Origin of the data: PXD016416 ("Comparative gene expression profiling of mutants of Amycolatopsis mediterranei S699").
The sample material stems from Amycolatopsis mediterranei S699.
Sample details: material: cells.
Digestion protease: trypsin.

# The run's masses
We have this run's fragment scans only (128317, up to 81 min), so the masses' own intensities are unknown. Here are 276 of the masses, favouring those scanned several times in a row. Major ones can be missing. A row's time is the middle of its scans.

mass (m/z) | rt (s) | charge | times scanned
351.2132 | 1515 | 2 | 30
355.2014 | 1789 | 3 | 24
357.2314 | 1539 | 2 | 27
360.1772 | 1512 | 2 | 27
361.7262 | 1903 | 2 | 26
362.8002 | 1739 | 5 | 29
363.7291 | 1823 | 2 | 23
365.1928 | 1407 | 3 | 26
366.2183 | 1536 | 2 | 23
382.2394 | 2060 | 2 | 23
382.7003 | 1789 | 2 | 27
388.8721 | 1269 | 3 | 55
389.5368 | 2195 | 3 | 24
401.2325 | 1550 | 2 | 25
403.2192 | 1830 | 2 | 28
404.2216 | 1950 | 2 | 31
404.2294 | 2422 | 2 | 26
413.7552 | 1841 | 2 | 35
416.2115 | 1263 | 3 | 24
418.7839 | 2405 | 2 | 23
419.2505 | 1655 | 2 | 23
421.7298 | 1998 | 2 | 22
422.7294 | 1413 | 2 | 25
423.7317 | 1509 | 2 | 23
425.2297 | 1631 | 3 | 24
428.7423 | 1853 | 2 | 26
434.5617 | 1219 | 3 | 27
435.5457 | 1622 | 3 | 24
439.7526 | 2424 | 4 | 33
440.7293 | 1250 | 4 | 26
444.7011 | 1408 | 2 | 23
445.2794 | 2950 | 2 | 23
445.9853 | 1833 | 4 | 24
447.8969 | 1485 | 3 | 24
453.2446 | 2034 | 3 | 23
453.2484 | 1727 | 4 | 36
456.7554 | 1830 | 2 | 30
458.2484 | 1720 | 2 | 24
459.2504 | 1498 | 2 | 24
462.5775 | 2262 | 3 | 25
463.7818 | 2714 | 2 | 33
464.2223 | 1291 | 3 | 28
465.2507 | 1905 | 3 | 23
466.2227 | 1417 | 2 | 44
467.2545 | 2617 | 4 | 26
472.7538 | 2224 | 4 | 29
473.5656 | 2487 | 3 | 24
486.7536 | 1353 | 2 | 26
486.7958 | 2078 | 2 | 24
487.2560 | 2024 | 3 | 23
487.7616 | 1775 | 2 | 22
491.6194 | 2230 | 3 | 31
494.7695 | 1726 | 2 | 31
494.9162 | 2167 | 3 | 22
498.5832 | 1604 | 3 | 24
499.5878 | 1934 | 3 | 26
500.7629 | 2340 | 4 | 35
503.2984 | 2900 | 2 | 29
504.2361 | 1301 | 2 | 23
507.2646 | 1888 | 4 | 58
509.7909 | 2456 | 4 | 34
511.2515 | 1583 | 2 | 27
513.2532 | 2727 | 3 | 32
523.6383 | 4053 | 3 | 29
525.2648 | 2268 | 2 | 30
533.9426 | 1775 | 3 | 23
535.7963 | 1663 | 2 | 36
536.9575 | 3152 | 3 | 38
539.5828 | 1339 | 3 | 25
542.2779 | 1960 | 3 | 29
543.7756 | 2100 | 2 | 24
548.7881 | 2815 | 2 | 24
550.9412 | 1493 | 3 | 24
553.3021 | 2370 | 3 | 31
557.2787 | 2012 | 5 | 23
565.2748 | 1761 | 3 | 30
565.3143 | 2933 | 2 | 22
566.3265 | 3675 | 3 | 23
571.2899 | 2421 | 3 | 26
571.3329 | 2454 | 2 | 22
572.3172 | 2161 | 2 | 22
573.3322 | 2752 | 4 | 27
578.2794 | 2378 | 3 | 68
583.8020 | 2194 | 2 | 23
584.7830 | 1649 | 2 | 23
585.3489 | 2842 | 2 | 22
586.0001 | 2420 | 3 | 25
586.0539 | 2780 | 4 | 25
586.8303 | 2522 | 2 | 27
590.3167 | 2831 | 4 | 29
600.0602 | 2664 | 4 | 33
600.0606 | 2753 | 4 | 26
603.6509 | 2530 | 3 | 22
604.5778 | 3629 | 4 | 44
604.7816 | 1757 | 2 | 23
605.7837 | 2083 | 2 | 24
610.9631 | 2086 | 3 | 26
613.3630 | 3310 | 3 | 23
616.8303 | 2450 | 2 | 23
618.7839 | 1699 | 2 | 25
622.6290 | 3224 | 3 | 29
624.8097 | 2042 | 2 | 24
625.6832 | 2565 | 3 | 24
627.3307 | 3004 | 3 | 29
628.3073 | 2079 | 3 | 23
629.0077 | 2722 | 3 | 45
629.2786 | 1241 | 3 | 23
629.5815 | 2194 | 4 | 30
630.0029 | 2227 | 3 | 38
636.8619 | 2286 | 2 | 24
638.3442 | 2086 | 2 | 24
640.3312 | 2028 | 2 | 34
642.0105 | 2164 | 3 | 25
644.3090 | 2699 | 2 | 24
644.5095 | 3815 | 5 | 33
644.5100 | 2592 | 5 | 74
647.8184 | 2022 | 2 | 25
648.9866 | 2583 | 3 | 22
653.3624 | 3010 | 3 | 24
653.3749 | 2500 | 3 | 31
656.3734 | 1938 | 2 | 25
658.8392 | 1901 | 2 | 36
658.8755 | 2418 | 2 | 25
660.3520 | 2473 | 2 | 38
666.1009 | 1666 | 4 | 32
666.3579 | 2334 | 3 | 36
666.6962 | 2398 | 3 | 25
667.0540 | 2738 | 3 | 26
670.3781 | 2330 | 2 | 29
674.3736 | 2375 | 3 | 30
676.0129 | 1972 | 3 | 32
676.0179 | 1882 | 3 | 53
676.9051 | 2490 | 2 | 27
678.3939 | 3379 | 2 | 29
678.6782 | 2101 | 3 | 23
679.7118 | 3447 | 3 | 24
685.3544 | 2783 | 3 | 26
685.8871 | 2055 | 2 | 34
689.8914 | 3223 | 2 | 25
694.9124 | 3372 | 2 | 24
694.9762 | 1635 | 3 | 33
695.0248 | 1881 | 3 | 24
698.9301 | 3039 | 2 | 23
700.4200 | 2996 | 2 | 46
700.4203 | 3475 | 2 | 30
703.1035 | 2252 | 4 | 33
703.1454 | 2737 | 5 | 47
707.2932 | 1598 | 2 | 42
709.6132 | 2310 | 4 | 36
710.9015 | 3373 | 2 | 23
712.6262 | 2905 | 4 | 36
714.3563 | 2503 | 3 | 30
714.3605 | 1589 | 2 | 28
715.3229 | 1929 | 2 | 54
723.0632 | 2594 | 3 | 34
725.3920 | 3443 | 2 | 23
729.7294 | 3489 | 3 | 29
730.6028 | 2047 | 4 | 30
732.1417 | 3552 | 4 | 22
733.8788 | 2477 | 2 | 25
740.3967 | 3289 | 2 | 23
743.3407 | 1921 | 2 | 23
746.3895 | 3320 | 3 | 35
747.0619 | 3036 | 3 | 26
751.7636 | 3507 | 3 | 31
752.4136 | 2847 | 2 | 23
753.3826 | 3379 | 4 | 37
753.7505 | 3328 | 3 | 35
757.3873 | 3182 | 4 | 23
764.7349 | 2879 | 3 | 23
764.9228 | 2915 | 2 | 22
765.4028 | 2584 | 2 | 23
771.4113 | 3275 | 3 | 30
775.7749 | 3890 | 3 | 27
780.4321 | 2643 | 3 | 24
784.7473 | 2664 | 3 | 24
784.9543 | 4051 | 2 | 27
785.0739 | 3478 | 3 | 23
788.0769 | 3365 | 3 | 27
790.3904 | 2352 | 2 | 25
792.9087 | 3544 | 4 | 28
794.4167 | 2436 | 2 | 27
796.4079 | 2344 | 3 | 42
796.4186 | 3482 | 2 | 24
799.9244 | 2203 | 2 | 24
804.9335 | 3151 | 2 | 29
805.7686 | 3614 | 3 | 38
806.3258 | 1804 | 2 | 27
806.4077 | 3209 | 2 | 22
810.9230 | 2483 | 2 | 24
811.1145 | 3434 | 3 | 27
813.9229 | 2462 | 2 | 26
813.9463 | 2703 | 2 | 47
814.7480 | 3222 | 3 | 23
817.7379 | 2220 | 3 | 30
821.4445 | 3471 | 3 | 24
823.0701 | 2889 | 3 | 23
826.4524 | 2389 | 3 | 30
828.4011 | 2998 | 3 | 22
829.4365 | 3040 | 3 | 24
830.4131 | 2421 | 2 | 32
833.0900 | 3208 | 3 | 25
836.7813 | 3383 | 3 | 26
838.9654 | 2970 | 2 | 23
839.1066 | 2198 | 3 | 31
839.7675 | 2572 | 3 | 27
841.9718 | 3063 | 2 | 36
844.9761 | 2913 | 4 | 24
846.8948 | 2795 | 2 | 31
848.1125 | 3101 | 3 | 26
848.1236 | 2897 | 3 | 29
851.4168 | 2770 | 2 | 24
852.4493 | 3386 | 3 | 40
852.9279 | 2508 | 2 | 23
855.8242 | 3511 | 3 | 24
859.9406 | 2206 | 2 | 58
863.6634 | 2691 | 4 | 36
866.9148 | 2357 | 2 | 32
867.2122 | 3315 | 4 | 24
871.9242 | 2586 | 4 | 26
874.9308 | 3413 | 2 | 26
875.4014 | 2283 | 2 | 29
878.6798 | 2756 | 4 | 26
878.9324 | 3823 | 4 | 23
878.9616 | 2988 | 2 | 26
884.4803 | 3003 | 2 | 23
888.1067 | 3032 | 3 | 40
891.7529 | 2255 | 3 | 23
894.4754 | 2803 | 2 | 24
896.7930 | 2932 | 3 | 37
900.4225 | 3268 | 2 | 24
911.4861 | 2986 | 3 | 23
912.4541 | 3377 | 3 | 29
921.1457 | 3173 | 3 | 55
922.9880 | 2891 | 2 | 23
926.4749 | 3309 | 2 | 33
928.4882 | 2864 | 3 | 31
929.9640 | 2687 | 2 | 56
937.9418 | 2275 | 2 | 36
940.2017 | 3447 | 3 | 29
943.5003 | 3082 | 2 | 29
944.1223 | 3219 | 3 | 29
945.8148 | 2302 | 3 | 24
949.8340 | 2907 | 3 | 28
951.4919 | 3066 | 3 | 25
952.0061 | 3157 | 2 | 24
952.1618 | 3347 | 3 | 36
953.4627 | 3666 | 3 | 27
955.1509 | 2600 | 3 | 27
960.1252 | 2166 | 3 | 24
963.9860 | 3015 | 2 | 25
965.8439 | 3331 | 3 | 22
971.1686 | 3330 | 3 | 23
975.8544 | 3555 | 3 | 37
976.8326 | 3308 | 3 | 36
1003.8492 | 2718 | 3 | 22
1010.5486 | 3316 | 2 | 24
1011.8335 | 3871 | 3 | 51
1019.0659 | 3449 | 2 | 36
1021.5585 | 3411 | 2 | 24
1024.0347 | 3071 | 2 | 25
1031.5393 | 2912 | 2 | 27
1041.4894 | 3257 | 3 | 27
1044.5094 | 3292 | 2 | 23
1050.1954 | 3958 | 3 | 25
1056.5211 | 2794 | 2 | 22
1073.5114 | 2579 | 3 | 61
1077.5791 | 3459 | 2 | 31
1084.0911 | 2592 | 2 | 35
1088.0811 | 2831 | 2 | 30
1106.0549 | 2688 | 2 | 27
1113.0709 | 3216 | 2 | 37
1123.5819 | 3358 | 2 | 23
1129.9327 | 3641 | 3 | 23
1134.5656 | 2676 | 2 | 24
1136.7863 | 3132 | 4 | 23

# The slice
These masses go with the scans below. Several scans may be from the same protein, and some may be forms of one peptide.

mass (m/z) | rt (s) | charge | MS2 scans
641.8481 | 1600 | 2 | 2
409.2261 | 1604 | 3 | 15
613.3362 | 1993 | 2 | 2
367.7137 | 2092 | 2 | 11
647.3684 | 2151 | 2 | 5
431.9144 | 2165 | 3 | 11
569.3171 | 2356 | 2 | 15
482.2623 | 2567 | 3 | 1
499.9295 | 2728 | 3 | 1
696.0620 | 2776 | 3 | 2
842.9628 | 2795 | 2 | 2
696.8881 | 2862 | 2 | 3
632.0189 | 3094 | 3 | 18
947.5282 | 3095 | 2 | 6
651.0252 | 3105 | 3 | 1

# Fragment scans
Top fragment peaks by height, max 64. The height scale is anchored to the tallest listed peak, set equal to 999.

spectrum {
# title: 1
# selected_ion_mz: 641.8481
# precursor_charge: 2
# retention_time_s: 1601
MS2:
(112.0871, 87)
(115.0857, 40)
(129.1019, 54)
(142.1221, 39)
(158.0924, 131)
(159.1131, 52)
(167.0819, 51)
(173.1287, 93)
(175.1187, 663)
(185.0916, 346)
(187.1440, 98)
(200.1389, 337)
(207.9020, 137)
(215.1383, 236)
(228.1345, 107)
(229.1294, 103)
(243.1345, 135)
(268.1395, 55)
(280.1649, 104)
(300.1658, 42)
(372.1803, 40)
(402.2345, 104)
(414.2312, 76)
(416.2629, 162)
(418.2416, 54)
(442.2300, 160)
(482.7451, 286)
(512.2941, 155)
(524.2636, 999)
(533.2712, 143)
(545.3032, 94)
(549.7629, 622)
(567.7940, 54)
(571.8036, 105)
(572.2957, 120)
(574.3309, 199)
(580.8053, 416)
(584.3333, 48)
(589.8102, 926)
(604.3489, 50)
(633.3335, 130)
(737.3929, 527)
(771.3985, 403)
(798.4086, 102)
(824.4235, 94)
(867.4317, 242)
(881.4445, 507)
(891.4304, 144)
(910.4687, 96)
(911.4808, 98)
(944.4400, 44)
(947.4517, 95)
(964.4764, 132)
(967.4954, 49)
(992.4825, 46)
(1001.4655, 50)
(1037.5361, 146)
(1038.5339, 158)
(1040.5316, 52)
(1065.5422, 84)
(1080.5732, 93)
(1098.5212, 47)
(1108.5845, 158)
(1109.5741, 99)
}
Proposed peptide: (cam)-GLQRPEEVAAR
Estimated confidence: leaning, 70%
Also possible: another sequence or form - doubtful, 30%
From: Small ribosomal subunit protein uS5 (rpsE, A0A9R0NRB9), if the peptide is right
Fragment matches:
m/z 175.1187: y(1)
m/z 771.3985: y(7)
m/z 200.1389: a(2)
m/z 867.4317: b(7)
m/z 416.2629: y(4)
m/z 1038.5339: y(9)-NH3
m/z 1108.5845: b(10)
m/z 512.2941: b(4)
m/z 1037.5361: b(9)
m/z 158.0924: y(1)-NH3
m/z 633.3335: prec-NH3++
m/z 228.1345: b(2)
m/z 229.1294: y(2)-NH3
m/z 910.4687: y(8)-NH3
m/z 545.3032: y(5)
m/z 1080.5732: a(10)
m/z 112.0871: imm. R-NH3
m/z 300.1658: y(3)-NH3

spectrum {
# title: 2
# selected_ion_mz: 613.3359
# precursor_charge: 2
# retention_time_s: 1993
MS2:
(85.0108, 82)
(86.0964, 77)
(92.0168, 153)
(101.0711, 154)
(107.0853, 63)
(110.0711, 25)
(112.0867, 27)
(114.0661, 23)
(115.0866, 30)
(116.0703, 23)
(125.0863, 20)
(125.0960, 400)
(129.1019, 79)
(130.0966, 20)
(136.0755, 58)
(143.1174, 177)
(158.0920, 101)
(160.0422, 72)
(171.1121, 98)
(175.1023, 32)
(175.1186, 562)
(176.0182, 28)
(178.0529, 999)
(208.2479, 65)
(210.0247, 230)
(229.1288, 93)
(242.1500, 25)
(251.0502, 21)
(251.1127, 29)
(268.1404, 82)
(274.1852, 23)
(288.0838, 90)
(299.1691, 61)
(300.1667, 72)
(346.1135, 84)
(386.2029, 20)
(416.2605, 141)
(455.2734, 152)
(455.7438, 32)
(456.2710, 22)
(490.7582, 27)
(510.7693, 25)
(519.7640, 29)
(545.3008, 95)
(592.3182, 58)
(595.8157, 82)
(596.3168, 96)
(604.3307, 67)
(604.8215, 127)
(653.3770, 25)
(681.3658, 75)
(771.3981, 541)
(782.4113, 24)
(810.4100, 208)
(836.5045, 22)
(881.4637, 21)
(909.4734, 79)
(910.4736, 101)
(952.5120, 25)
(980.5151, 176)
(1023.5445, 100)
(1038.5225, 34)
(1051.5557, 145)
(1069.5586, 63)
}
Proposed peptide: GLQRPEEVAAR
Estimated confidence: confident, 99%
Also possible: none
From: Small ribosomal subunit protein uS5 (rpsE, A0A9R0NRB9)
Fragment matches:
m/z 175.1186: y(1)
m/z 771.3981: y(7)
m/z 810.4100: b(7)
m/z 143.1174: a(2)
m/z 980.5151: b(9)
m/z 101.0711: imm. Q
m/z 455.2734: b(4)
m/z 1051.5557: b(10)
m/z 416.2605: y(4)
m/z 604.8215: prec-NH3++
m/z 158.0920: y(1)-NH3
m/z 910.4736: y(8)-NH3
m/z 171.1121: b(2)
m/z 545.3008: y(5)
m/z 229.1288: y(2)-NH3
m/z 909.4734: b(8)
m/z 86.0964: imm. L/I
m/z 681.3658: b(6)
m/z 300.1667: y(3)-NH3
m/z 604.3307: prec-H2O++
m/z 299.1691: b(3)
m/z 1038.5225: y(9)-NH3
m/z 455.7438: y(8)-NH3++
m/z 519.7640: y(9)-NH3++
m/z 490.7582: b(9)++
m/z 112.0867: imm. R-NH3
m/z 242.1500: LQ internal
m/z 782.4113: a(7)
m/z 386.2029: y(7)++

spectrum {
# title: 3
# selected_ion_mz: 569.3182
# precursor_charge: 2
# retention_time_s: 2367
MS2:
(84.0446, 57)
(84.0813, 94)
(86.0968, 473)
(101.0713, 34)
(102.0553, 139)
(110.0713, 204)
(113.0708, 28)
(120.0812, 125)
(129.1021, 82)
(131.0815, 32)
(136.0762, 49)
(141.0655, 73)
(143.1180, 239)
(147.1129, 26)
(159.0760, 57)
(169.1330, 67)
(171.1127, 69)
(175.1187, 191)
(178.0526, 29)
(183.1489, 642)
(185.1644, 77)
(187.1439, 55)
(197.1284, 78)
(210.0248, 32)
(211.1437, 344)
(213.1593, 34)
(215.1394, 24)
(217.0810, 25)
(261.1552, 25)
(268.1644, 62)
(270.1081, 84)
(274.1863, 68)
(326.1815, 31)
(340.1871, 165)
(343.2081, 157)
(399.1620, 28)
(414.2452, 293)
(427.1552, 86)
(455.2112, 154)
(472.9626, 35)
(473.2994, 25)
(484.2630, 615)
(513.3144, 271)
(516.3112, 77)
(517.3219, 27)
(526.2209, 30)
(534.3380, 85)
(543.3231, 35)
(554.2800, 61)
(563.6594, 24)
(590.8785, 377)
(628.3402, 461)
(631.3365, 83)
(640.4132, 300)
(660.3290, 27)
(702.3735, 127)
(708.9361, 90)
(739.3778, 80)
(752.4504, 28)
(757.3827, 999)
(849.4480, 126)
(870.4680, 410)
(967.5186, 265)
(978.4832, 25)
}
Proposed peptide: GLPLEDVAPAR
Estimated confidence: confident, 99%
Also possible: none
From: Small ribosomal subunit protein uS5 (rpsE, A0A9R0NRB9)
Fragment matches:
m/z 757.3827: y(7)
m/z 183.1489: LP-CO internal
m/z 484.2630: y(9)++
m/z 86.0968: imm. L/I
m/z 628.3402: y(6)
m/z 870.4680: y(8)
m/z 211.1437: LP internal
m/z 414.2452: y(4)
m/z 513.3144: y(5)
m/z 967.5186: y(9)
m/z 143.1180: a(2)
m/z 175.1187: y(1)
m/z 340.1871: PLE internal
m/z 343.2081: y(3)
m/z 455.2112: PLED internal
m/z 102.0553: imm. E
m/z 739.3778: y(7)-H2O
m/z 171.1127: b(2)
m/z 268.1644: b(3)
m/z 554.2800: PLEDV internal
m/z 84.0446: imm. E-H2O
m/z 326.1815: y(3)-NH3

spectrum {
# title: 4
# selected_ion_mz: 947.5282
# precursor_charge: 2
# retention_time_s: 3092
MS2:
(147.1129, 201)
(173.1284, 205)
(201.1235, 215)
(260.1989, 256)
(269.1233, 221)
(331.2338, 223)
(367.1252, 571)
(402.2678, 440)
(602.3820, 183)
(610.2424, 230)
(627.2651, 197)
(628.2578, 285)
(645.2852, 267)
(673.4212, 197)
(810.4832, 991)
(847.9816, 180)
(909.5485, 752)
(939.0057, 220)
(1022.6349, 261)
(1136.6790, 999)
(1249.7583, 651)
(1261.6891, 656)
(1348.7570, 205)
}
Proposed peptide: SLGSDNAINIVHATVAALK
Estimated confidence: confident, 99%
Also possible: none
From: Small ribosomal subunit protein uS5 (rpsE, A0A9R0NRB9)
Fragment matches:
m/z 1136.6790: y(11)
m/z 810.4832: y(8)
m/z 909.5485: y(9)
m/z 1249.7583: y(12)
m/z 402.2678: y(4)
m/z 628.2578: b(7)-NH3
m/z 645.2852: b(7)
m/z 1022.6349: y(10)
m/z 260.1989: y(2)
m/z 331.2338: y(3)
m/z 939.0057: prec-NH3++
m/z 201.1235: b(2)
m/z 173.1284: a(2)
m/z 147.1129: y(1)
m/z 627.2651: b(7)-H2O
m/z 673.4212: y(7)
m/z 602.3820: y(6)

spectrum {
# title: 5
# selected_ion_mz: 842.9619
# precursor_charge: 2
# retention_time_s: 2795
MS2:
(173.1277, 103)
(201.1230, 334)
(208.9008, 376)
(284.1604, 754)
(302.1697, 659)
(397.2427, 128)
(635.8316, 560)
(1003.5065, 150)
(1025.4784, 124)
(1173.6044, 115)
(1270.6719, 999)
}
Proposed peptide: TVTIPGLGSEALQGDVK
Estimated confidence: fairly confident, 90%
Also possible: none
From: 3-phosphoshikimate 1-carboxyvinyltransferase (aroA, A0A9R0P4Z8)
Fragment matches:
m/z 1270.6719: y(13)
m/z 284.1604: b(3)-H2O
m/z 302.1697: b(3)
m/z 635.8316: y(13)++
m/z 201.1230: b(2)
m/z 1003.5065: y(10)
m/z 397.2427: b(4)-H2O
m/z 1173.6044: y(12)
m/z 173.1277: a(2)

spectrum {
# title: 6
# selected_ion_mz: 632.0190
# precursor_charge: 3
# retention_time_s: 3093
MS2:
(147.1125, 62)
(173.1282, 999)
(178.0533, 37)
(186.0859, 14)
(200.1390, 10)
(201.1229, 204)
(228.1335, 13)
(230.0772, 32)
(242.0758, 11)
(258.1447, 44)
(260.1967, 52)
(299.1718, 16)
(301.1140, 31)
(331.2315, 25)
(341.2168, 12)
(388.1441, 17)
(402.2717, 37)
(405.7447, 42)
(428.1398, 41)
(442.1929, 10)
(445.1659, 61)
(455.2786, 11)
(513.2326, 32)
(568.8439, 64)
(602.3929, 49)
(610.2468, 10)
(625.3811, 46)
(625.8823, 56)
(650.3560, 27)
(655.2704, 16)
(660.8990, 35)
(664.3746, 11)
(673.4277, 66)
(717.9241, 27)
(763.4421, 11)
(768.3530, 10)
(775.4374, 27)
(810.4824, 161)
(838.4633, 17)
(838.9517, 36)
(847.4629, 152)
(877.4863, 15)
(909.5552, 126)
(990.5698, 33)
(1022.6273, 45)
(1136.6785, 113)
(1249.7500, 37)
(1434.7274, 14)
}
The same neutral mass as scan 4, at another charge and at about the same time. Shared peaks include scan 4's y(4), y(6), y(7), y(8), y(9), y(10), y(11) and y(12).
Proposed peptide: SLGSDNAINIVHATVAALK
Estimated confidence: confident, 99%
Also possible: none
From: Small ribosomal subunit protein uS5 (rpsE, A0A9R0NRB9)
Fragment matches:
m/z 173.1282: a(2)
m/z 201.1229: b(2)
m/z 810.4824: y(8)
m/z 847.4629: y(17)++
m/z 909.5552: y(9)
m/z 1136.6785: y(11)
m/z 673.4277: y(7)
m/z 568.8439: y(11)++
m/z 147.1125: y(1)
m/z 625.8823: y(12)++ M+1
m/z 260.1967: y(2)
m/z 602.3929: y(6)
m/z 625.3811: y(12)++
m/z 1022.6273: y(10)
m/z 258.1447: b(3)
m/z 405.7447: y(8)++
m/z 1249.7500: y(12)
m/z 402.2717: y(4)
m/z 838.9517: y(17)-NH3++
m/z 660.8990: y(13)++
m/z 230.0772: DN internal
m/z 301.1140: DNA internal
m/z 775.4374: y(15)++
m/z 717.9241: y(14)++
m/z 331.2315: y(3)
m/z 838.4633: y(17)-H2O++
m/z 388.1441: SDNA internal
m/z 299.1718: NAI internal
m/z 186.0859: NA internal
m/z 228.1335: IN internal
m/z 341.2168: INI internal
m/z 455.2786: y(9)++
m/z 200.1390: IN-CO internal
m/z 442.1929: b(5)-H2O

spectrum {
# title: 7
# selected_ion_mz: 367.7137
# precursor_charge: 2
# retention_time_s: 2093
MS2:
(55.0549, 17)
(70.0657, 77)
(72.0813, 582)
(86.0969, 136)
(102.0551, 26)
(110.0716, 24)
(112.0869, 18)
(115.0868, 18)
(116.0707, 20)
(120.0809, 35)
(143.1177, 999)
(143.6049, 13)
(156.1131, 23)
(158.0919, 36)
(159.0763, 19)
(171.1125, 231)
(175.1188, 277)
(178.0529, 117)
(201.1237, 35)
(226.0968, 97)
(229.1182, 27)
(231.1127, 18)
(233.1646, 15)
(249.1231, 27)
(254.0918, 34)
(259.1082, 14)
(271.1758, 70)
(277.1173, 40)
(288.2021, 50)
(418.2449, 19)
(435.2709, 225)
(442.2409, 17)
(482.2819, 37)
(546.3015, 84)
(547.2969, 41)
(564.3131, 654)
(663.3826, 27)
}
Proposed peptide: no reliable match

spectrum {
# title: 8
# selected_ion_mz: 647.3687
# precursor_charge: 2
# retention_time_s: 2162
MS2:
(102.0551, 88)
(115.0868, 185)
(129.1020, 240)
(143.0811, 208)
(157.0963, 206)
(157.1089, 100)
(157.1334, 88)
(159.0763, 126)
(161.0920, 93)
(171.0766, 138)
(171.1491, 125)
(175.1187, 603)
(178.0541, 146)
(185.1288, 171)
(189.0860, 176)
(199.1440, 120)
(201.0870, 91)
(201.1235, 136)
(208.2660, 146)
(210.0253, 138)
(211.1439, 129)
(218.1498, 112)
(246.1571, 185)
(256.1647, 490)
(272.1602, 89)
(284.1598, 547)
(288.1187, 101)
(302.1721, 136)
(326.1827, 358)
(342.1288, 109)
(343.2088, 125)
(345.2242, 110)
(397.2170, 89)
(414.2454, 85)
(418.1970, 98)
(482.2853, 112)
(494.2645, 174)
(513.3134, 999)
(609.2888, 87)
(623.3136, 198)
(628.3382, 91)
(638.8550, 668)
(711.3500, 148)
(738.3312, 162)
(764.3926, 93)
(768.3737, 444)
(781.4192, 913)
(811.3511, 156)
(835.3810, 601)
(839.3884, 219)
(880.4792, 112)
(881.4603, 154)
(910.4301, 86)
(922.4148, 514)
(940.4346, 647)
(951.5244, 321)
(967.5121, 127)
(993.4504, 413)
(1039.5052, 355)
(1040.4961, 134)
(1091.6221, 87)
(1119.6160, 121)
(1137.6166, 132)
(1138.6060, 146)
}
Against scan 3, this peptide measures about 156.10 Da heavier. Shared peaks include that scan's y(1), y(3), y(4), y(5), y(6) and y(9).
Proposed peptide: RGLPLEDVAPAR
Estimated confidence: confident, 99%
Also possible: none
From: Small ribosomal subunit protein uS5 (rpsE, A0A9R0NRB9)
Fragment matches:
m/z 513.3134: y(5)
m/z 781.4192: b(7)
m/z 638.8550: prec-NH3++
m/z 175.1187: y(1)
m/z 326.1827: y(3)-NH3
m/z 951.5244: b(9)
m/z 246.1571: y(2)
m/z 1137.6166: y(11)
m/z 967.5121: y(9)
m/z 343.2088: y(3)
m/z 1119.6160: b(11)
m/z 880.4792: b(8)
m/z 157.1089: y(1)-H2O
m/z 764.3926: b(7)-NH3
m/z 628.3382: y(6)
m/z 397.2170: y(4)-NH3
m/z 102.0551: imm. E
m/z 1091.6221: a(11)
m/z 414.2454: y(4)
Apparently also in the isolation window: GVVVTTDYDVAR [z=2] - b(2) 157.0963, b(3) 256.1647, y(3) 345.2242, y(5) 623.3136, y(7) 839.3884, y(8) 940.4346, y(9) 1039.5052

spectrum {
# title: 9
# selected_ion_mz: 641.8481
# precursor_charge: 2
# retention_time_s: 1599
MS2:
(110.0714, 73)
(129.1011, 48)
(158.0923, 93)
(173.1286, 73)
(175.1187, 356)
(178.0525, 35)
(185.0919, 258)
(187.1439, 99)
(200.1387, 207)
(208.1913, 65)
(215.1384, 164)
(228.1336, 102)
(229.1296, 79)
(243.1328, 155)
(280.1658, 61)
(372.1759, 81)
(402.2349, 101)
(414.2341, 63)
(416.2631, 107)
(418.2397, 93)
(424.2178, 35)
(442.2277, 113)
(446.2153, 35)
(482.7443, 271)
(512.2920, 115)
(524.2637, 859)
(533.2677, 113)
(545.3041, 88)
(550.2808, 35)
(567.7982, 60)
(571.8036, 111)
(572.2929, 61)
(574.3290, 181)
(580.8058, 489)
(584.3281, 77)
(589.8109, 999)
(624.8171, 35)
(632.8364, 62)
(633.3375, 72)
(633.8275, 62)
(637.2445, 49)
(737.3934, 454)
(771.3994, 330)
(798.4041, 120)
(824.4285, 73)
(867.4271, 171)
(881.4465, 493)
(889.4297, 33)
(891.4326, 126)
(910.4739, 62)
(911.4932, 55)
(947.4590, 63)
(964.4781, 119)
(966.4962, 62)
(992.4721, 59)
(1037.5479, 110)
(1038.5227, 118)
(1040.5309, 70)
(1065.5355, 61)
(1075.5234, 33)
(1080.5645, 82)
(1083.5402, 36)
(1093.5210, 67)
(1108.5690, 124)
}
Relative to scan 2, this peptide measures about 57.02 Da heavier. Shared peaks include that scan's y(1), y(4), y(5) and y(7). Shifted by that mass: that scan's b(2) to 228.1336, b(4) to 512.2920, b(7) to 867.4271, b(8) to 966.4962, b(9) to 1037.5479.
Proposed peptide: (cam)-GLQRPEEVAAR
Estimated confidence: tentative, 50%
Also possible: another sequence or form - tentative, 50%
From: Small ribosomal subunit protein uS5 (rpsE, A0A9R0NRB9), if the peptide is right
Fragment matches:
m/z 175.1187: y(1)
m/z 771.3994: y(7)
m/z 200.1387: a(2)
m/z 867.4271: b(7)
m/z 1108.5690: b(10)
m/z 1038.5227: y(9)-NH3
m/z 512.2920: b(4)
m/z 1037.5479: b(9)
m/z 416.2631: y(4)
m/z 228.1336: b(2)
m/z 158.0923: y(1)-NH3
m/z 545.3041: y(5)
m/z 229.1296: y(2)-NH3
m/z 633.3375: prec-NH3++
m/z 632.8364: prec-H2O++
m/z 910.4739: y(8)-NH3
m/z 966.4962: b(8)

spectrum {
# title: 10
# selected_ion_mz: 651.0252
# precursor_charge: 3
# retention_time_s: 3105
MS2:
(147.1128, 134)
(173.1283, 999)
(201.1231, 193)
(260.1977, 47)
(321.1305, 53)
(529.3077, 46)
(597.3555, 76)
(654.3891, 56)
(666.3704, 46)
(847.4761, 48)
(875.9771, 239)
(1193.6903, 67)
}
Proposed peptide: SLGSDNAINIVH(cam)ATVAALK
Estimated confidence: doubtful, 30%
Also possible: another sequence or form - leaning, 70%
From: Small ribosomal subunit protein uS5 (rpsE, A0A9R0NRB9), if the peptide is right
Fragment matches:
m/z 173.1283: a(2)
m/z 875.9771: y(17)++
m/z 201.1231: b(2)
m/z 147.1128: y(1)
m/z 597.3555: y(11)++
m/z 1193.6903: y(11)
m/z 847.4761: y(16)++
m/z 260.1977: y(2)

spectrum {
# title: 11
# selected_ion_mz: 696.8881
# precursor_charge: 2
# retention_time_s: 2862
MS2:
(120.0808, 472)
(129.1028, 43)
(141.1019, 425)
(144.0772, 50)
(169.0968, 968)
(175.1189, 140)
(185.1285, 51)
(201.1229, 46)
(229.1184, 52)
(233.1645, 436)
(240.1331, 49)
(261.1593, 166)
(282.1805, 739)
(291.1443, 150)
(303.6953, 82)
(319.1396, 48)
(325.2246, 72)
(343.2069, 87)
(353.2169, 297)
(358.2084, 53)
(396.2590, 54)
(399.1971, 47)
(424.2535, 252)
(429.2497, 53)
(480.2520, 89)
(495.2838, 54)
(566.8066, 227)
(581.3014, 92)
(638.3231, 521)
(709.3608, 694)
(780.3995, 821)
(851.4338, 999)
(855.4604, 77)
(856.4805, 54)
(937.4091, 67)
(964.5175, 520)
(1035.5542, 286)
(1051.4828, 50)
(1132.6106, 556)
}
Proposed peptide: FLPALAAAGTGTFR
Estimated confidence: confident, 99%
Also possible: none
From: 3-phosphoshikimate 1-carboxyvinyltransferase (aroA, A0A9R0P4Z8)
Fragment matches:
m/z 851.4338: y(9)
m/z 169.0968: PA internal
m/z 780.3995: y(8)
m/z 282.1805: LPA internal
m/z 709.3608: y(7)
m/z 1132.6106: y(12)
m/z 638.3231: y(6)
m/z 964.5175: y(10)
m/z 120.0808: imm. F
m/z 233.1645: a(2)
m/z 141.1019: PA-CO internal
m/z 353.2169: PALA internal
m/z 1035.5542: y(11)
m/z 424.2535: PALAA internal
m/z 566.8066: y(12)++
m/z 261.1593: b(2)
m/z 175.1189: y(1)
m/z 581.3014: y(5)
m/z 480.2520: y(4)
m/z 358.2084: b(3)
m/z 429.2497: b(4)
m/z 185.1285: AL internal

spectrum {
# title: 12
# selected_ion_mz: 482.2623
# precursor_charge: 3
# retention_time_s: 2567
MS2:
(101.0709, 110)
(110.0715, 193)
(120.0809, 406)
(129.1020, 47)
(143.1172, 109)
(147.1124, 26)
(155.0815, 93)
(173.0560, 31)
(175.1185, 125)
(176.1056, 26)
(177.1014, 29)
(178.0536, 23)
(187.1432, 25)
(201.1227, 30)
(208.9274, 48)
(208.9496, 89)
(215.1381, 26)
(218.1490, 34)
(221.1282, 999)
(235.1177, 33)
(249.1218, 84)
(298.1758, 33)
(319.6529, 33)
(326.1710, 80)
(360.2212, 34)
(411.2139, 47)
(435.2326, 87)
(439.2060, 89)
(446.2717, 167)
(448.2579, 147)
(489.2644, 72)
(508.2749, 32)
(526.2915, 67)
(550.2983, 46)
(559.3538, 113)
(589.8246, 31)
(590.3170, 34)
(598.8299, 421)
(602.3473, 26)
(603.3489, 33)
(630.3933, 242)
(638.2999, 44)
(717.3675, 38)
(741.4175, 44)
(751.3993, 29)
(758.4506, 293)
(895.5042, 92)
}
Proposed peptide: TFPGFHQALGTLR
Estimated confidence: confident, 99%
Also possible: none
From: 3-phosphoshikimate 1-carboxyvinyltransferase (aroA, A0A9R0P4Z8)
Fragment matches:
m/z 221.1282: a(2)
m/z 598.8299: y(11)++
m/z 120.0809: imm. F
m/z 758.4506: y(7)
m/z 630.3933: y(6)
m/z 110.0715: imm. H
m/z 446.2717: y(4)
m/z 448.2579: y(8)++
m/z 175.1185: y(1)
m/z 559.3538: y(5)
m/z 101.0709: imm. Q
m/z 155.0815: PG internal
m/z 895.5042: y(8)
m/z 439.2060: PGFH internal
m/z 249.1218: b(2)
m/z 550.2983: y(10)++
m/z 638.2999: PGFHQA internal
m/z 741.4175: y(7)-NH3
m/z 590.3170: y(11)-NH3++
m/z 589.8246: y(11)-H2O++
m/z 215.1381: TL internal
m/z 187.1432: TL-CO internal

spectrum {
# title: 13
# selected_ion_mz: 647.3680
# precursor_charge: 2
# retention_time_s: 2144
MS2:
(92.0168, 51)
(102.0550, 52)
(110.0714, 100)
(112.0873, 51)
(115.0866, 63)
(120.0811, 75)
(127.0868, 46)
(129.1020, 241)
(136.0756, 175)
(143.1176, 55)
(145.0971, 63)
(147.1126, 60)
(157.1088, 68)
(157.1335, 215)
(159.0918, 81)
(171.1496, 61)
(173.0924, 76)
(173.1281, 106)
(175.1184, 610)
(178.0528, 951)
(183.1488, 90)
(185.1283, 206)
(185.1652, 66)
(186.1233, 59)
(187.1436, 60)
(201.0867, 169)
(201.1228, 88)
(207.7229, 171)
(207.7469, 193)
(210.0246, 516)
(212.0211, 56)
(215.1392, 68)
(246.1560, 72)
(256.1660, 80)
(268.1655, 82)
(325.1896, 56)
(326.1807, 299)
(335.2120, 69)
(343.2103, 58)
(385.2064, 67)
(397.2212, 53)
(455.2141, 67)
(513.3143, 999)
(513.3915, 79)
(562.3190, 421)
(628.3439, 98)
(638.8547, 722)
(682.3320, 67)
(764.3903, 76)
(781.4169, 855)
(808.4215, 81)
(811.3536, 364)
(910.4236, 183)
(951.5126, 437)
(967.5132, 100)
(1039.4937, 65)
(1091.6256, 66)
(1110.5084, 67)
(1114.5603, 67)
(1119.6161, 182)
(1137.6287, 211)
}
The same precursor as scan 8 and at about the same time. Shared peaks include that scan's b(11), y(1), y(2), y(3), y(5), y(6), y(9) and y(11).
Proposed peptide: RGLPLEDVAPAR
Estimated confidence: confident, 99%
Also possible: none
From: Small ribosomal subunit protein uS5 (rpsE, A0A9R0NRB9)
Fragment matches:
m/z 513.3143: y(5)
m/z 781.4169: b(7)
m/z 638.8547: prec-NH3++
m/z 175.1184: y(1)
m/z 951.5126: b(9)
m/z 326.1807: y(3)-NH3
m/z 1137.6287: y(11)
m/z 1119.6161: b(11)
m/z 967.5132: y(9)
m/z 628.3439: y(6)
m/z 268.1655: GLP internal
m/z 764.3903: b(7)-NH3
m/z 246.1560: y(2)
m/z 157.1088: y(1)-H2O
m/z 455.2141: PLED internal
m/z 1091.6256: a(11)
m/z 343.2103: y(3)
m/z 325.1896: b(6)-NH3++
m/z 397.2212: y(4)-NH3
m/z 102.0550: imm. E
m/z 112.0873: imm. R-NH3

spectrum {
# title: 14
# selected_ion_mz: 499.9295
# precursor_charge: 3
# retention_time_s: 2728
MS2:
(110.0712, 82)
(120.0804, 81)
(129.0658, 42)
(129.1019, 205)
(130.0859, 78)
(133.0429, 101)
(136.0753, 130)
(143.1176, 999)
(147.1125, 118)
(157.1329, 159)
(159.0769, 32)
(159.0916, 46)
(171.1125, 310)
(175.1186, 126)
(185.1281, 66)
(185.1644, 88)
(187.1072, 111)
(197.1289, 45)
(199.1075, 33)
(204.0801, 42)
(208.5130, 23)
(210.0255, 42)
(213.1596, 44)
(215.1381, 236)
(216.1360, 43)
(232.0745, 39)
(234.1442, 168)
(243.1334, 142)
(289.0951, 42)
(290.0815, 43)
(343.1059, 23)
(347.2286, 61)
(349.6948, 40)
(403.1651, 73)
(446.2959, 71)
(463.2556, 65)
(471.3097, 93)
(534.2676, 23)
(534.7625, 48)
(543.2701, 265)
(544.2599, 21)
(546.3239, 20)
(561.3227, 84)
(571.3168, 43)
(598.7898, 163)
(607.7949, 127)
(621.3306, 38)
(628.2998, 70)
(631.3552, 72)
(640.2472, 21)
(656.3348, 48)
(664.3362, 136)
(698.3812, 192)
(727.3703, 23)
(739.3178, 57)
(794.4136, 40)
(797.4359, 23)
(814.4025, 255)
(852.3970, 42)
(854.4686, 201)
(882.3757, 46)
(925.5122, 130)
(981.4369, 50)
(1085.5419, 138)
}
Proposed peptide: AVLEC(cam)AGVHDVLSK
Estimated confidence: confident, 99%
Also possible: none
From: Small ribosomal subunit protein uS5 (rpsE, A0A9R0NRB9)
Fragment matches:
m/z 143.1176: a(2)
m/z 171.1125: b(2)
m/z 543.2701: y(10)++
m/z 215.1381: y(4)-NH3++
m/z 129.1019: y(1)-H2O
m/z 854.4686: y(8)
m/z 698.3812: y(6)
m/z 234.1442: y(2)
m/z 598.7898: y(11)-H2O++
m/z 243.1334: LE internal
m/z 1085.5419: y(10)
m/z 664.3362: y(12)++
m/z 925.5122: y(9)
m/z 607.7949: y(11)++
m/z 147.1125: y(1)
m/z 133.0429: imm. C(cam)
m/z 185.1644: VL-CO internal
m/z 561.3227: y(5)
m/z 110.0712: imm. H
m/z 130.0859: y(1)-NH3
m/z 403.1651: LEC(cam) internal
m/z 446.2959: y(4)
m/z 463.2556: y(9)++
m/z 347.2286: y(3)
m/z 534.7625: y(10)-NH3++
m/z 213.1596: VL internal
m/z 216.1360: y(2)-H2O
m/z 290.0815: EC(cam) internal
m/z 129.0658: AG internal
m/z 289.0951: C(cam)AG internal
m/z 204.0801: C(cam)A-CO internal
m/z 349.6948: y(6)++
m/z 232.0745: C(cam)A internal
m/z 534.2676: y(10)-H2O++

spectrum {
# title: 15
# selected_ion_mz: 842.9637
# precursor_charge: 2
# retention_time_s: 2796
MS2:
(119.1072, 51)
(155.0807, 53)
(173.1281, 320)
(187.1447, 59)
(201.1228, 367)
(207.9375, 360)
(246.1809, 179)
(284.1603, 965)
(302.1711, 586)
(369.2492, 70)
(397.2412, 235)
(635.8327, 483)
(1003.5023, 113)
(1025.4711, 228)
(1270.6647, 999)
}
Same precursor as scan 5 and at about the same time. The peaks in common include scan 5's b(2), b(3), y(10), y(13) and y(13)++.
Proposed peptide: TVTIPGLGSEALQGDVK
Estimated confidence: fairly confident, 90%
Also possible: none
From: 3-phosphoshikimate 1-carboxyvinyltransferase (aroA, A0A9R0P4Z8)
Fragment matches:
m/z 1270.6647: y(13)
m/z 284.1603: b(3)-H2O
m/z 302.1711: b(3)
m/z 635.8327: y(13)++
m/z 201.1228: b(2)
m/z 173.1281: a(2)
m/z 397.2412: b(4)-H2O
m/z 246.1809: y(2)
m/z 1003.5023: y(10)
m/z 155.0807: PG internal

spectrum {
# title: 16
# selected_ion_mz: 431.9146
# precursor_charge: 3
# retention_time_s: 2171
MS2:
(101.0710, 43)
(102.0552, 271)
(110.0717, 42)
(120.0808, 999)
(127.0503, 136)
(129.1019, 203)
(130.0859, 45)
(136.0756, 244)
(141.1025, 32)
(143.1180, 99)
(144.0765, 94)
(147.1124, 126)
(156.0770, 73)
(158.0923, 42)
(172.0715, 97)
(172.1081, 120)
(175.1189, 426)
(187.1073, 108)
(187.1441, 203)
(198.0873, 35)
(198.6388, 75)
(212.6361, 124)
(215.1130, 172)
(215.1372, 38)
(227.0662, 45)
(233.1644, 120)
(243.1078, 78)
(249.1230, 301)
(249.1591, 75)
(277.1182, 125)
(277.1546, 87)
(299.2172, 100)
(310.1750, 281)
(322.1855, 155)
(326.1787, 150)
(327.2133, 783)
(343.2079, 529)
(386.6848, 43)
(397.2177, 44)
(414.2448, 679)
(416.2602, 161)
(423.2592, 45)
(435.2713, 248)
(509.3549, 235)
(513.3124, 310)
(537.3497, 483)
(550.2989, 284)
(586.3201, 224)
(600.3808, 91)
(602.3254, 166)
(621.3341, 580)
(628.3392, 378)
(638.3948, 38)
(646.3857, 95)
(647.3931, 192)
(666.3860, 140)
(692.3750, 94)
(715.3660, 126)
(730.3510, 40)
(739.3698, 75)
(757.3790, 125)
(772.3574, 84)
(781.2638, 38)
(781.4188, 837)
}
The same neutral mass as scan 13, in a different charge state and at about the same time. The peaks in common include that scan's b(7), y(1), y(3), y(5) and y(6).
Proposed peptide: RGLPLEDVAPAR
Estimated confidence: confident, 99%
Also possible: none
From: Small ribosomal subunit protein uS5 (rpsE, A0A9R0NRB9)
Fragment matches:
m/z 781.4188: b(7)
m/z 327.2133: b(3)
m/z 414.2448: y(4)
m/z 343.2079: y(3)
m/z 537.3497: b(5)
m/z 175.1189: y(1)
m/z 628.3392: y(6)
m/z 513.3124: y(5)
m/z 102.0552: imm. E
m/z 509.3549: a(5)
m/z 326.1787: y(3)-NH3
m/z 666.3860: b(6)
m/z 757.3790: y(7)
m/z 212.6361: b(4)++
m/z 172.1081: y(3)++
m/z 299.2172: a(3)
m/z 739.3698: y(7)-H2O
m/z 397.2177: y(4)-NH3
m/z 158.0923: y(1)-NH3
m/z 638.3948: a(6)

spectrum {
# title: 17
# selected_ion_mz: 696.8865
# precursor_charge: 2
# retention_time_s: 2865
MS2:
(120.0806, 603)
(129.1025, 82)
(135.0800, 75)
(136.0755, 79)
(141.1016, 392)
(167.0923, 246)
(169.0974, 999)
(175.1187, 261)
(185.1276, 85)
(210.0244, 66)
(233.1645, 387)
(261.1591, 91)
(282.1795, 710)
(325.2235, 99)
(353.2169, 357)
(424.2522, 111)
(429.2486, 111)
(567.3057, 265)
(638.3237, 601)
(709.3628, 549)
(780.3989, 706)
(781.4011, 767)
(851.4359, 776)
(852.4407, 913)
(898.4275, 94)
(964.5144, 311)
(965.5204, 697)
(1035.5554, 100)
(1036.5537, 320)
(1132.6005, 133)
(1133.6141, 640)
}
The same precursor as scan 11 and at about the same time. Recurring here: that scan's y(1), y(6), y(7), y(8), y(9), y(10), y(11) and y(12).
Proposed peptide: FLPALAAAGTGTFR
Estimated confidence: confident, 99%
Also possible: none
From: 3-phosphoshikimate 1-carboxyvinyltransferase (aroA, A0A9R0P4Z8)
Fragment matches:
m/z 851.4359: y(9)
m/z 282.1795: LPA internal
m/z 780.3989: y(8)
m/z 120.0806: imm. F
m/z 638.3237: y(6)
m/z 709.3628: y(7)
m/z 233.1645: a(2)
m/z 353.2169: PALA internal
m/z 964.5144: y(10)
m/z 175.1187: y(1)
m/z 1132.6005: y(12)
m/z 424.2522: PALAA internal
m/z 429.2486: b(4)
m/z 1035.5554: y(11)
m/z 261.1591: b(2)

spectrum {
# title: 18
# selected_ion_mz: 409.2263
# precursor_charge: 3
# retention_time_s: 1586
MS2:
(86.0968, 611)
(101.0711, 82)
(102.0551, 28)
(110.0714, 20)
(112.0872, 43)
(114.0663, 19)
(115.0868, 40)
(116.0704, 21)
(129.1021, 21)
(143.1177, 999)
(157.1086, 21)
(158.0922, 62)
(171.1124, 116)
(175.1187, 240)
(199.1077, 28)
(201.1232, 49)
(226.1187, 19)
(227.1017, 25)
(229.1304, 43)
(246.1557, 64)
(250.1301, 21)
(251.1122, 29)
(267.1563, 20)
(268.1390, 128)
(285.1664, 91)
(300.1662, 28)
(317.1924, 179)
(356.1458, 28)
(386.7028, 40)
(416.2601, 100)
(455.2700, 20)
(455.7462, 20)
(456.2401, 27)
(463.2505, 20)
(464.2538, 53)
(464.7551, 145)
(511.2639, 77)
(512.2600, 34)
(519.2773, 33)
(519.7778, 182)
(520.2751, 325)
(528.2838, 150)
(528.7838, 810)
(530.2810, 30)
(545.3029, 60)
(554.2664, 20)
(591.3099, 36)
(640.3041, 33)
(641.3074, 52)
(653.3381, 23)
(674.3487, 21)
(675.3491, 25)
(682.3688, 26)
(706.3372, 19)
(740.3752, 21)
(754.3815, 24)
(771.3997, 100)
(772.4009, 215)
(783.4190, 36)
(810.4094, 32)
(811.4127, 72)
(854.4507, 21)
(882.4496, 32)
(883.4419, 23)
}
The same neutral mass as scan 2, in a different charge state, but 7 min earlier. The peaks in common include scan 2's b(2), b(4), b(7), y(1), y(4), y(5) and y(7).
Proposed peptide: GLQRPEEVAAR
Estimated confidence: confident, 99%
Also possible: none
From: Small ribosomal subunit protein uS5 (rpsE, A0A9R0NRB9)
Fragment matches:
m/z 143.1177: a(2)
m/z 86.0968: imm. L/I
m/z 175.1187: y(1)
m/z 317.1924: y(3)
m/z 528.2838: y(9)++
m/z 171.1124: b(2)
m/z 771.3997: y(7)
m/z 416.2601: y(4)
m/z 285.1664: QR internal
m/z 101.0711: imm. Q
m/z 511.2639: QRPE internal
m/z 246.1557: y(2)
m/z 158.0922: y(1)-NH3
m/z 545.3029: y(5)
m/z 464.2538: y(8)++
m/z 229.1304: y(2)-NH3
m/z 112.0872: imm. R-NH3
m/z 519.2773: y(9)-H2O++
m/z 810.4094: b(7)
m/z 300.1662: y(3)-NH3
m/z 102.0551: imm. E
m/z 199.1077: PE-CO internal
m/z 356.1458: PEE internal
m/z 227.1017: PE internal
m/z 157.1086: y(1)-H2O
m/z 674.3487: y(6)
m/z 455.2700: b(4)

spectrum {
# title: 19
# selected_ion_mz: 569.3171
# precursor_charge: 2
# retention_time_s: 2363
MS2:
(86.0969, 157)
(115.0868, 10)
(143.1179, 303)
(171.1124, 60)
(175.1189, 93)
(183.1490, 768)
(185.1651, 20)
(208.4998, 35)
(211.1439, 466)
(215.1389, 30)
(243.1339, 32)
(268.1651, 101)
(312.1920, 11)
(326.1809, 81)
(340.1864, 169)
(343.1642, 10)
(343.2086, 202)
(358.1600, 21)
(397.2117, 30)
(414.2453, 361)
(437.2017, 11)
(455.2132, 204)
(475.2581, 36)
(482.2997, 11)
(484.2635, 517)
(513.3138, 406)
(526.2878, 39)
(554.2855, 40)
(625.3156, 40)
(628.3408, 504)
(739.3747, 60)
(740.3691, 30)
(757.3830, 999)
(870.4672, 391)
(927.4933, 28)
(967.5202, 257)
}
The same precursor as scan 3 and at about the same time. Recurring here: scan 3's y(3), y(4), y(5), y(6), y(7), y(8), y(9) and y(9)++.
Proposed peptide: GLPLEDVAPAR
Estimated confidence: confident, 99%
Also possible: none
From: Small ribosomal subunit protein uS5 (rpsE, A0A9R0NRB9)
Fragment matches:
m/z 757.3830: y(7)
m/z 183.1490: LP-CO internal
m/z 484.2635: y(9)++
m/z 628.3408: y(6)
m/z 211.1439: LP internal
m/z 513.3138: y(5)
m/z 870.4672: y(8)
m/z 414.2453: y(4)
m/z 143.1179: a(2)
m/z 967.5202: y(9)
m/z 455.2132: PLED internal
m/z 343.2086: y(3)
m/z 340.1864: PLE internal
m/z 86.0969: imm. L/I
m/z 268.1651: b(3)
m/z 175.1189: y(1)
m/z 326.1809: y(3)-NH3
m/z 171.1124: b(2)
m/z 739.3747: y(7)-H2O
m/z 625.3156: b(6)
m/z 554.2855: PLEDV internal
m/z 475.2581: y(9)-H2O++
m/z 243.1339: LE internal
m/z 215.1389: LE-CO internal
m/z 358.1600: LED internal

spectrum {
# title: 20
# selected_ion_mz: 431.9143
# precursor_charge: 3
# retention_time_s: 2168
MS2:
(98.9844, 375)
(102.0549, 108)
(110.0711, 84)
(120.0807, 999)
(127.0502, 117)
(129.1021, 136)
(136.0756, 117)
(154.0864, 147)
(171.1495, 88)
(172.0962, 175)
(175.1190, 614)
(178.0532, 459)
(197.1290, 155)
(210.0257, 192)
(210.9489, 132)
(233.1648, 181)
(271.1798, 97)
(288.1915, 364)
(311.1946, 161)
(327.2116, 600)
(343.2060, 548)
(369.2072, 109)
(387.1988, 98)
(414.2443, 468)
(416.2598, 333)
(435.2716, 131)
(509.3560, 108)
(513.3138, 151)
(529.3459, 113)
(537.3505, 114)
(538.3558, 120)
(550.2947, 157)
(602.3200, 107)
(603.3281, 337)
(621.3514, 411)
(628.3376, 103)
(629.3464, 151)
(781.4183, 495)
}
The same neutral mass as scan 13, at another charge and at about the same time. Recurring here: scan 13's b(7), y(1), y(3), y(5) and y(6).
Proposed peptide: RGLPLEDVAPAR
Estimated confidence: confident, 99%
Also possible: none
From: Small ribosomal subunit protein uS5 (rpsE, A0A9R0NRB9)
Fragment matches:
m/z 175.1190: y(1)
m/z 327.2116: b(3)
m/z 343.2060: y(3)
m/z 781.4183: b(7)
m/z 414.2443: y(4)
m/z 513.3138: y(5)
m/z 537.3505: b(5)
m/z 102.0549: imm. E
m/z 509.3560: a(5)
m/z 628.3376: y(6)

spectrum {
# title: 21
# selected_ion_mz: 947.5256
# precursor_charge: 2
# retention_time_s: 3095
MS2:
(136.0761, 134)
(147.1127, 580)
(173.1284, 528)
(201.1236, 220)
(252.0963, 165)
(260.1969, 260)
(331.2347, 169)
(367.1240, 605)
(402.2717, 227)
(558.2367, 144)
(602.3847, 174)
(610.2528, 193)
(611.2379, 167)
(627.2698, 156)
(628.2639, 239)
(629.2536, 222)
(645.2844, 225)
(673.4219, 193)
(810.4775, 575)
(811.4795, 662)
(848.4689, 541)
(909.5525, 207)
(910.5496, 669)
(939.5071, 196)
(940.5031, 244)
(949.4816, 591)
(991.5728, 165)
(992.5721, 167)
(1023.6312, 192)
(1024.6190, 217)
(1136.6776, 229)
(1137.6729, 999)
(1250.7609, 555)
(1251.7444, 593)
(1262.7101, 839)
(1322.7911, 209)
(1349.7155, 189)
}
The same neutral mass as scan 6, at another charge and at about the same time. Shared peaks include scan 6's y(2), y(3), y(4), y(6), y(7), y(8), y(9) and y(11).
Proposed peptide: SLGSDNAINIVHATVAALK
Estimated confidence: confident, 99%
Also possible: none
From: Small ribosomal subunit protein uS5 (rpsE, A0A9R0NRB9)
Fragment matches:
m/z 147.1127: y(1)
m/z 810.4775: y(8)
m/z 173.1284: a(2)
m/z 260.1969: y(2)
m/z 628.2639: b(7)-NH3
m/z 1136.6776: y(11)
m/z 402.2717: y(4)
m/z 645.2844: b(7)
m/z 201.1236: b(2)
m/z 909.5525: y(9)
m/z 673.4219: y(7)
m/z 602.3847: y(6)
m/z 331.2347: y(3)
m/z 627.2698: b(7)-H2O

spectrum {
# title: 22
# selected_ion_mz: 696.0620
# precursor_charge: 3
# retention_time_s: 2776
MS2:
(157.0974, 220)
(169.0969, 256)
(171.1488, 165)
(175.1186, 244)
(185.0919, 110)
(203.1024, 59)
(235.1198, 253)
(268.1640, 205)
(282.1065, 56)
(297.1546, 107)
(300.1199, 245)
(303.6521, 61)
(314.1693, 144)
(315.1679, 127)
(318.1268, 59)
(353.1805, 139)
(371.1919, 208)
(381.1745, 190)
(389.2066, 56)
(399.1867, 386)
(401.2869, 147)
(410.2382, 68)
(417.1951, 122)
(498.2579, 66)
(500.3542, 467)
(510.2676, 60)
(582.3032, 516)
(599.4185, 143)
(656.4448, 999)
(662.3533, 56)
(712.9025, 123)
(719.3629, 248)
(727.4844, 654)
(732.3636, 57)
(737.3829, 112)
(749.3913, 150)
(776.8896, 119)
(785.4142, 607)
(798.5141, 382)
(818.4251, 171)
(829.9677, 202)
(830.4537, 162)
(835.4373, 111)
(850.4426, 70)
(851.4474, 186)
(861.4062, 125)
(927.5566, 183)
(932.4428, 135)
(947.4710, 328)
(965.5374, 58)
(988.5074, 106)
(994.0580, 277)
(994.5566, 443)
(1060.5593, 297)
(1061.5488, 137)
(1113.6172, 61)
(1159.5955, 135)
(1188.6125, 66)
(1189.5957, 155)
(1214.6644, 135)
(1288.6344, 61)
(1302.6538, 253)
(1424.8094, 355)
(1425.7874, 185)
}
Proposed peptide: VGGTIPHPITGEEAAGVVLLR
Estimated confidence: confident, 99%
Also possible: none
From: Small ribosomal subunit protein uS5 (rpsE, A0A9R0NRB9)
Fragment matches:
m/z 656.4448: y(6)
m/z 727.4844: y(7)
m/z 500.3542: y(4)
m/z 994.5566: y(20)++ M+1
m/z 798.5141: y(8)
m/z 1424.8094: y(14)
m/z 994.0580: y(20)++
m/z 235.1198: PH internal
m/z 175.1186: y(1)
m/z 157.0974: b(2)
m/z 829.9677: y(16)++
m/z 927.5566: y(9)
m/z 401.2869: y(3)
m/z 599.4185: y(5)
m/z 1159.5955: b(12)
m/z 1214.6644: y(12)
m/z 315.1679: b(4)
m/z 712.9025: y(14)++
m/z 297.1546: b(4)-H2O
m/z 410.2382: b(5)-H2O
m/z 498.2579: PITGE internal
m/z 1288.6344: b(13)
m/z 1113.6172: y(11)
m/z 965.5374: y(19)++
m/z 662.3533: b(7)

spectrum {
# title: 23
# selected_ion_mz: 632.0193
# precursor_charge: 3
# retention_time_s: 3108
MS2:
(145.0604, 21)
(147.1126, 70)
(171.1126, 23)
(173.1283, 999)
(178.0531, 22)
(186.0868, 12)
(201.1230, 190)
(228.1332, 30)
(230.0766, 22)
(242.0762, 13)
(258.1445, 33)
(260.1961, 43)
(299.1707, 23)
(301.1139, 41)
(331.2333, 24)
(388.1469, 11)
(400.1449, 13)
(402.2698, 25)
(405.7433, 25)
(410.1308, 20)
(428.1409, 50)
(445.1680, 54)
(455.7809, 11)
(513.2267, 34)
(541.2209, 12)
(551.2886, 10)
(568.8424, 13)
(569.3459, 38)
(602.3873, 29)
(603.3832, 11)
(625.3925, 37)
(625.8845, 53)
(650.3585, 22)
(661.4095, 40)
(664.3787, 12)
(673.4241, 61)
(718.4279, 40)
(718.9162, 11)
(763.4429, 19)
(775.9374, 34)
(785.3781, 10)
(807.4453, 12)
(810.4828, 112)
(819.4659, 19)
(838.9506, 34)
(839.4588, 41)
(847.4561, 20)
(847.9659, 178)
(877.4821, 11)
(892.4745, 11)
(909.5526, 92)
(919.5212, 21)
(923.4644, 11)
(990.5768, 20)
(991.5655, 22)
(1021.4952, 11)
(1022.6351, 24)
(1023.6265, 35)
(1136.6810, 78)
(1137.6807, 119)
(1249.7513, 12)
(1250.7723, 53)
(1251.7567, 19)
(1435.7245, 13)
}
The same neutral mass as scan 21, at another charge and at about the same time. Shared peaks include scan 21's y(2), y(3), y(4), y(6), y(7), y(8), y(9) and y(11).
Proposed peptide: SLGSDNAINIVHATVAALK
Estimated confidence: confident, 99%
Also possible: none
From: Small ribosomal subunit protein uS5 (rpsE, A0A9R0NRB9)
Fragment matches:
m/z 173.1283: a(2)
m/z 201.1230: b(2)
m/z 810.4828: y(8)
m/z 909.5526: y(9)
m/z 1136.6810: y(11)
m/z 147.1126: y(1)
m/z 673.4241: y(7)
m/z 260.1961: y(2)
m/z 839.4588: y(17)-NH3++ M+1
m/z 301.1139: DNA internal
m/z 838.9506: y(17)-NH3++
m/z 258.1445: b(3)
m/z 228.1332: IN internal
m/z 602.3873: y(6)
m/z 402.2698: y(4)
m/z 405.7433: y(8)++
m/z 1022.6351: y(10)
m/z 331.2333: y(3)
m/z 299.1707: NAI internal
m/z 171.1126: LG internal
m/z 230.0766: DN internal
m/z 145.0604: GS internal
m/z 847.4561: y(17)++
m/z 568.8424: y(11)++
m/z 186.0868: NA internal
m/z 1249.7513: y(12)
m/z 388.1469: SDNA internal

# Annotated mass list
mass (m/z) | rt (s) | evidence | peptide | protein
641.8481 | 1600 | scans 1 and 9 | (cam)-GLQRPEEVAAR (uncertain) | rpsE, if the peptide is right
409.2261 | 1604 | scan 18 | GLQRPEEVAAR | rpsE
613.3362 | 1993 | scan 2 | GLQRPEEVAAR | rpsE
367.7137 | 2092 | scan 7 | unknown | -
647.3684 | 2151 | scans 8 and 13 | RGLPLEDVAPAR | rpsE
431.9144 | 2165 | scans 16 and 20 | RGLPLEDVAPAR | rpsE
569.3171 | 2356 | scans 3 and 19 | GLPLEDVAPAR | rpsE
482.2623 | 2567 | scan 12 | TFPGFHQALGTLR | aroA
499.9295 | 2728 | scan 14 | AVLEC(cam)AGVHDVLSK | rpsE
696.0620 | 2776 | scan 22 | VGGTIPHPITGEEAAGVVLLR | rpsE
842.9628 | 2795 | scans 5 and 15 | TVTIPGLGSEALQGDVK | aroA
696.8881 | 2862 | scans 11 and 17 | FLPALAAAGTGTFR | aroA
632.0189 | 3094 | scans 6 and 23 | SLGSDNAINIVHATVAALK | rpsE
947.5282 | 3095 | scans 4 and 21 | SLGSDNAINIVHATVAALK | rpsE
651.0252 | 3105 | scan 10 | SLGSDNAINIVH(cam)ATVAALK (only a guess) | rpsE, if the peptide is right

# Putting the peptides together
- Scans 2, 3, 4, 6, 8, 13, 14, 16, 18, 19, 20, 21, 22 and 23: 6 peptides of Small ribosomal subunit protein uS5 (rpsE, A0A9R0NRB9). These scans cover residues 114-134 and 150-205 of its 215 residues. Scans 1, 9 and 10 may belong here too.
- Scans 5, 11, 12, 15 and 17: 3 peptides of 3-phosphoshikimate 1-carboxyvinyltransferase (aroA, A0A9R0P4Z8). These scans cover residues 86-99, 241-257 and 395-407 of its 412 residues.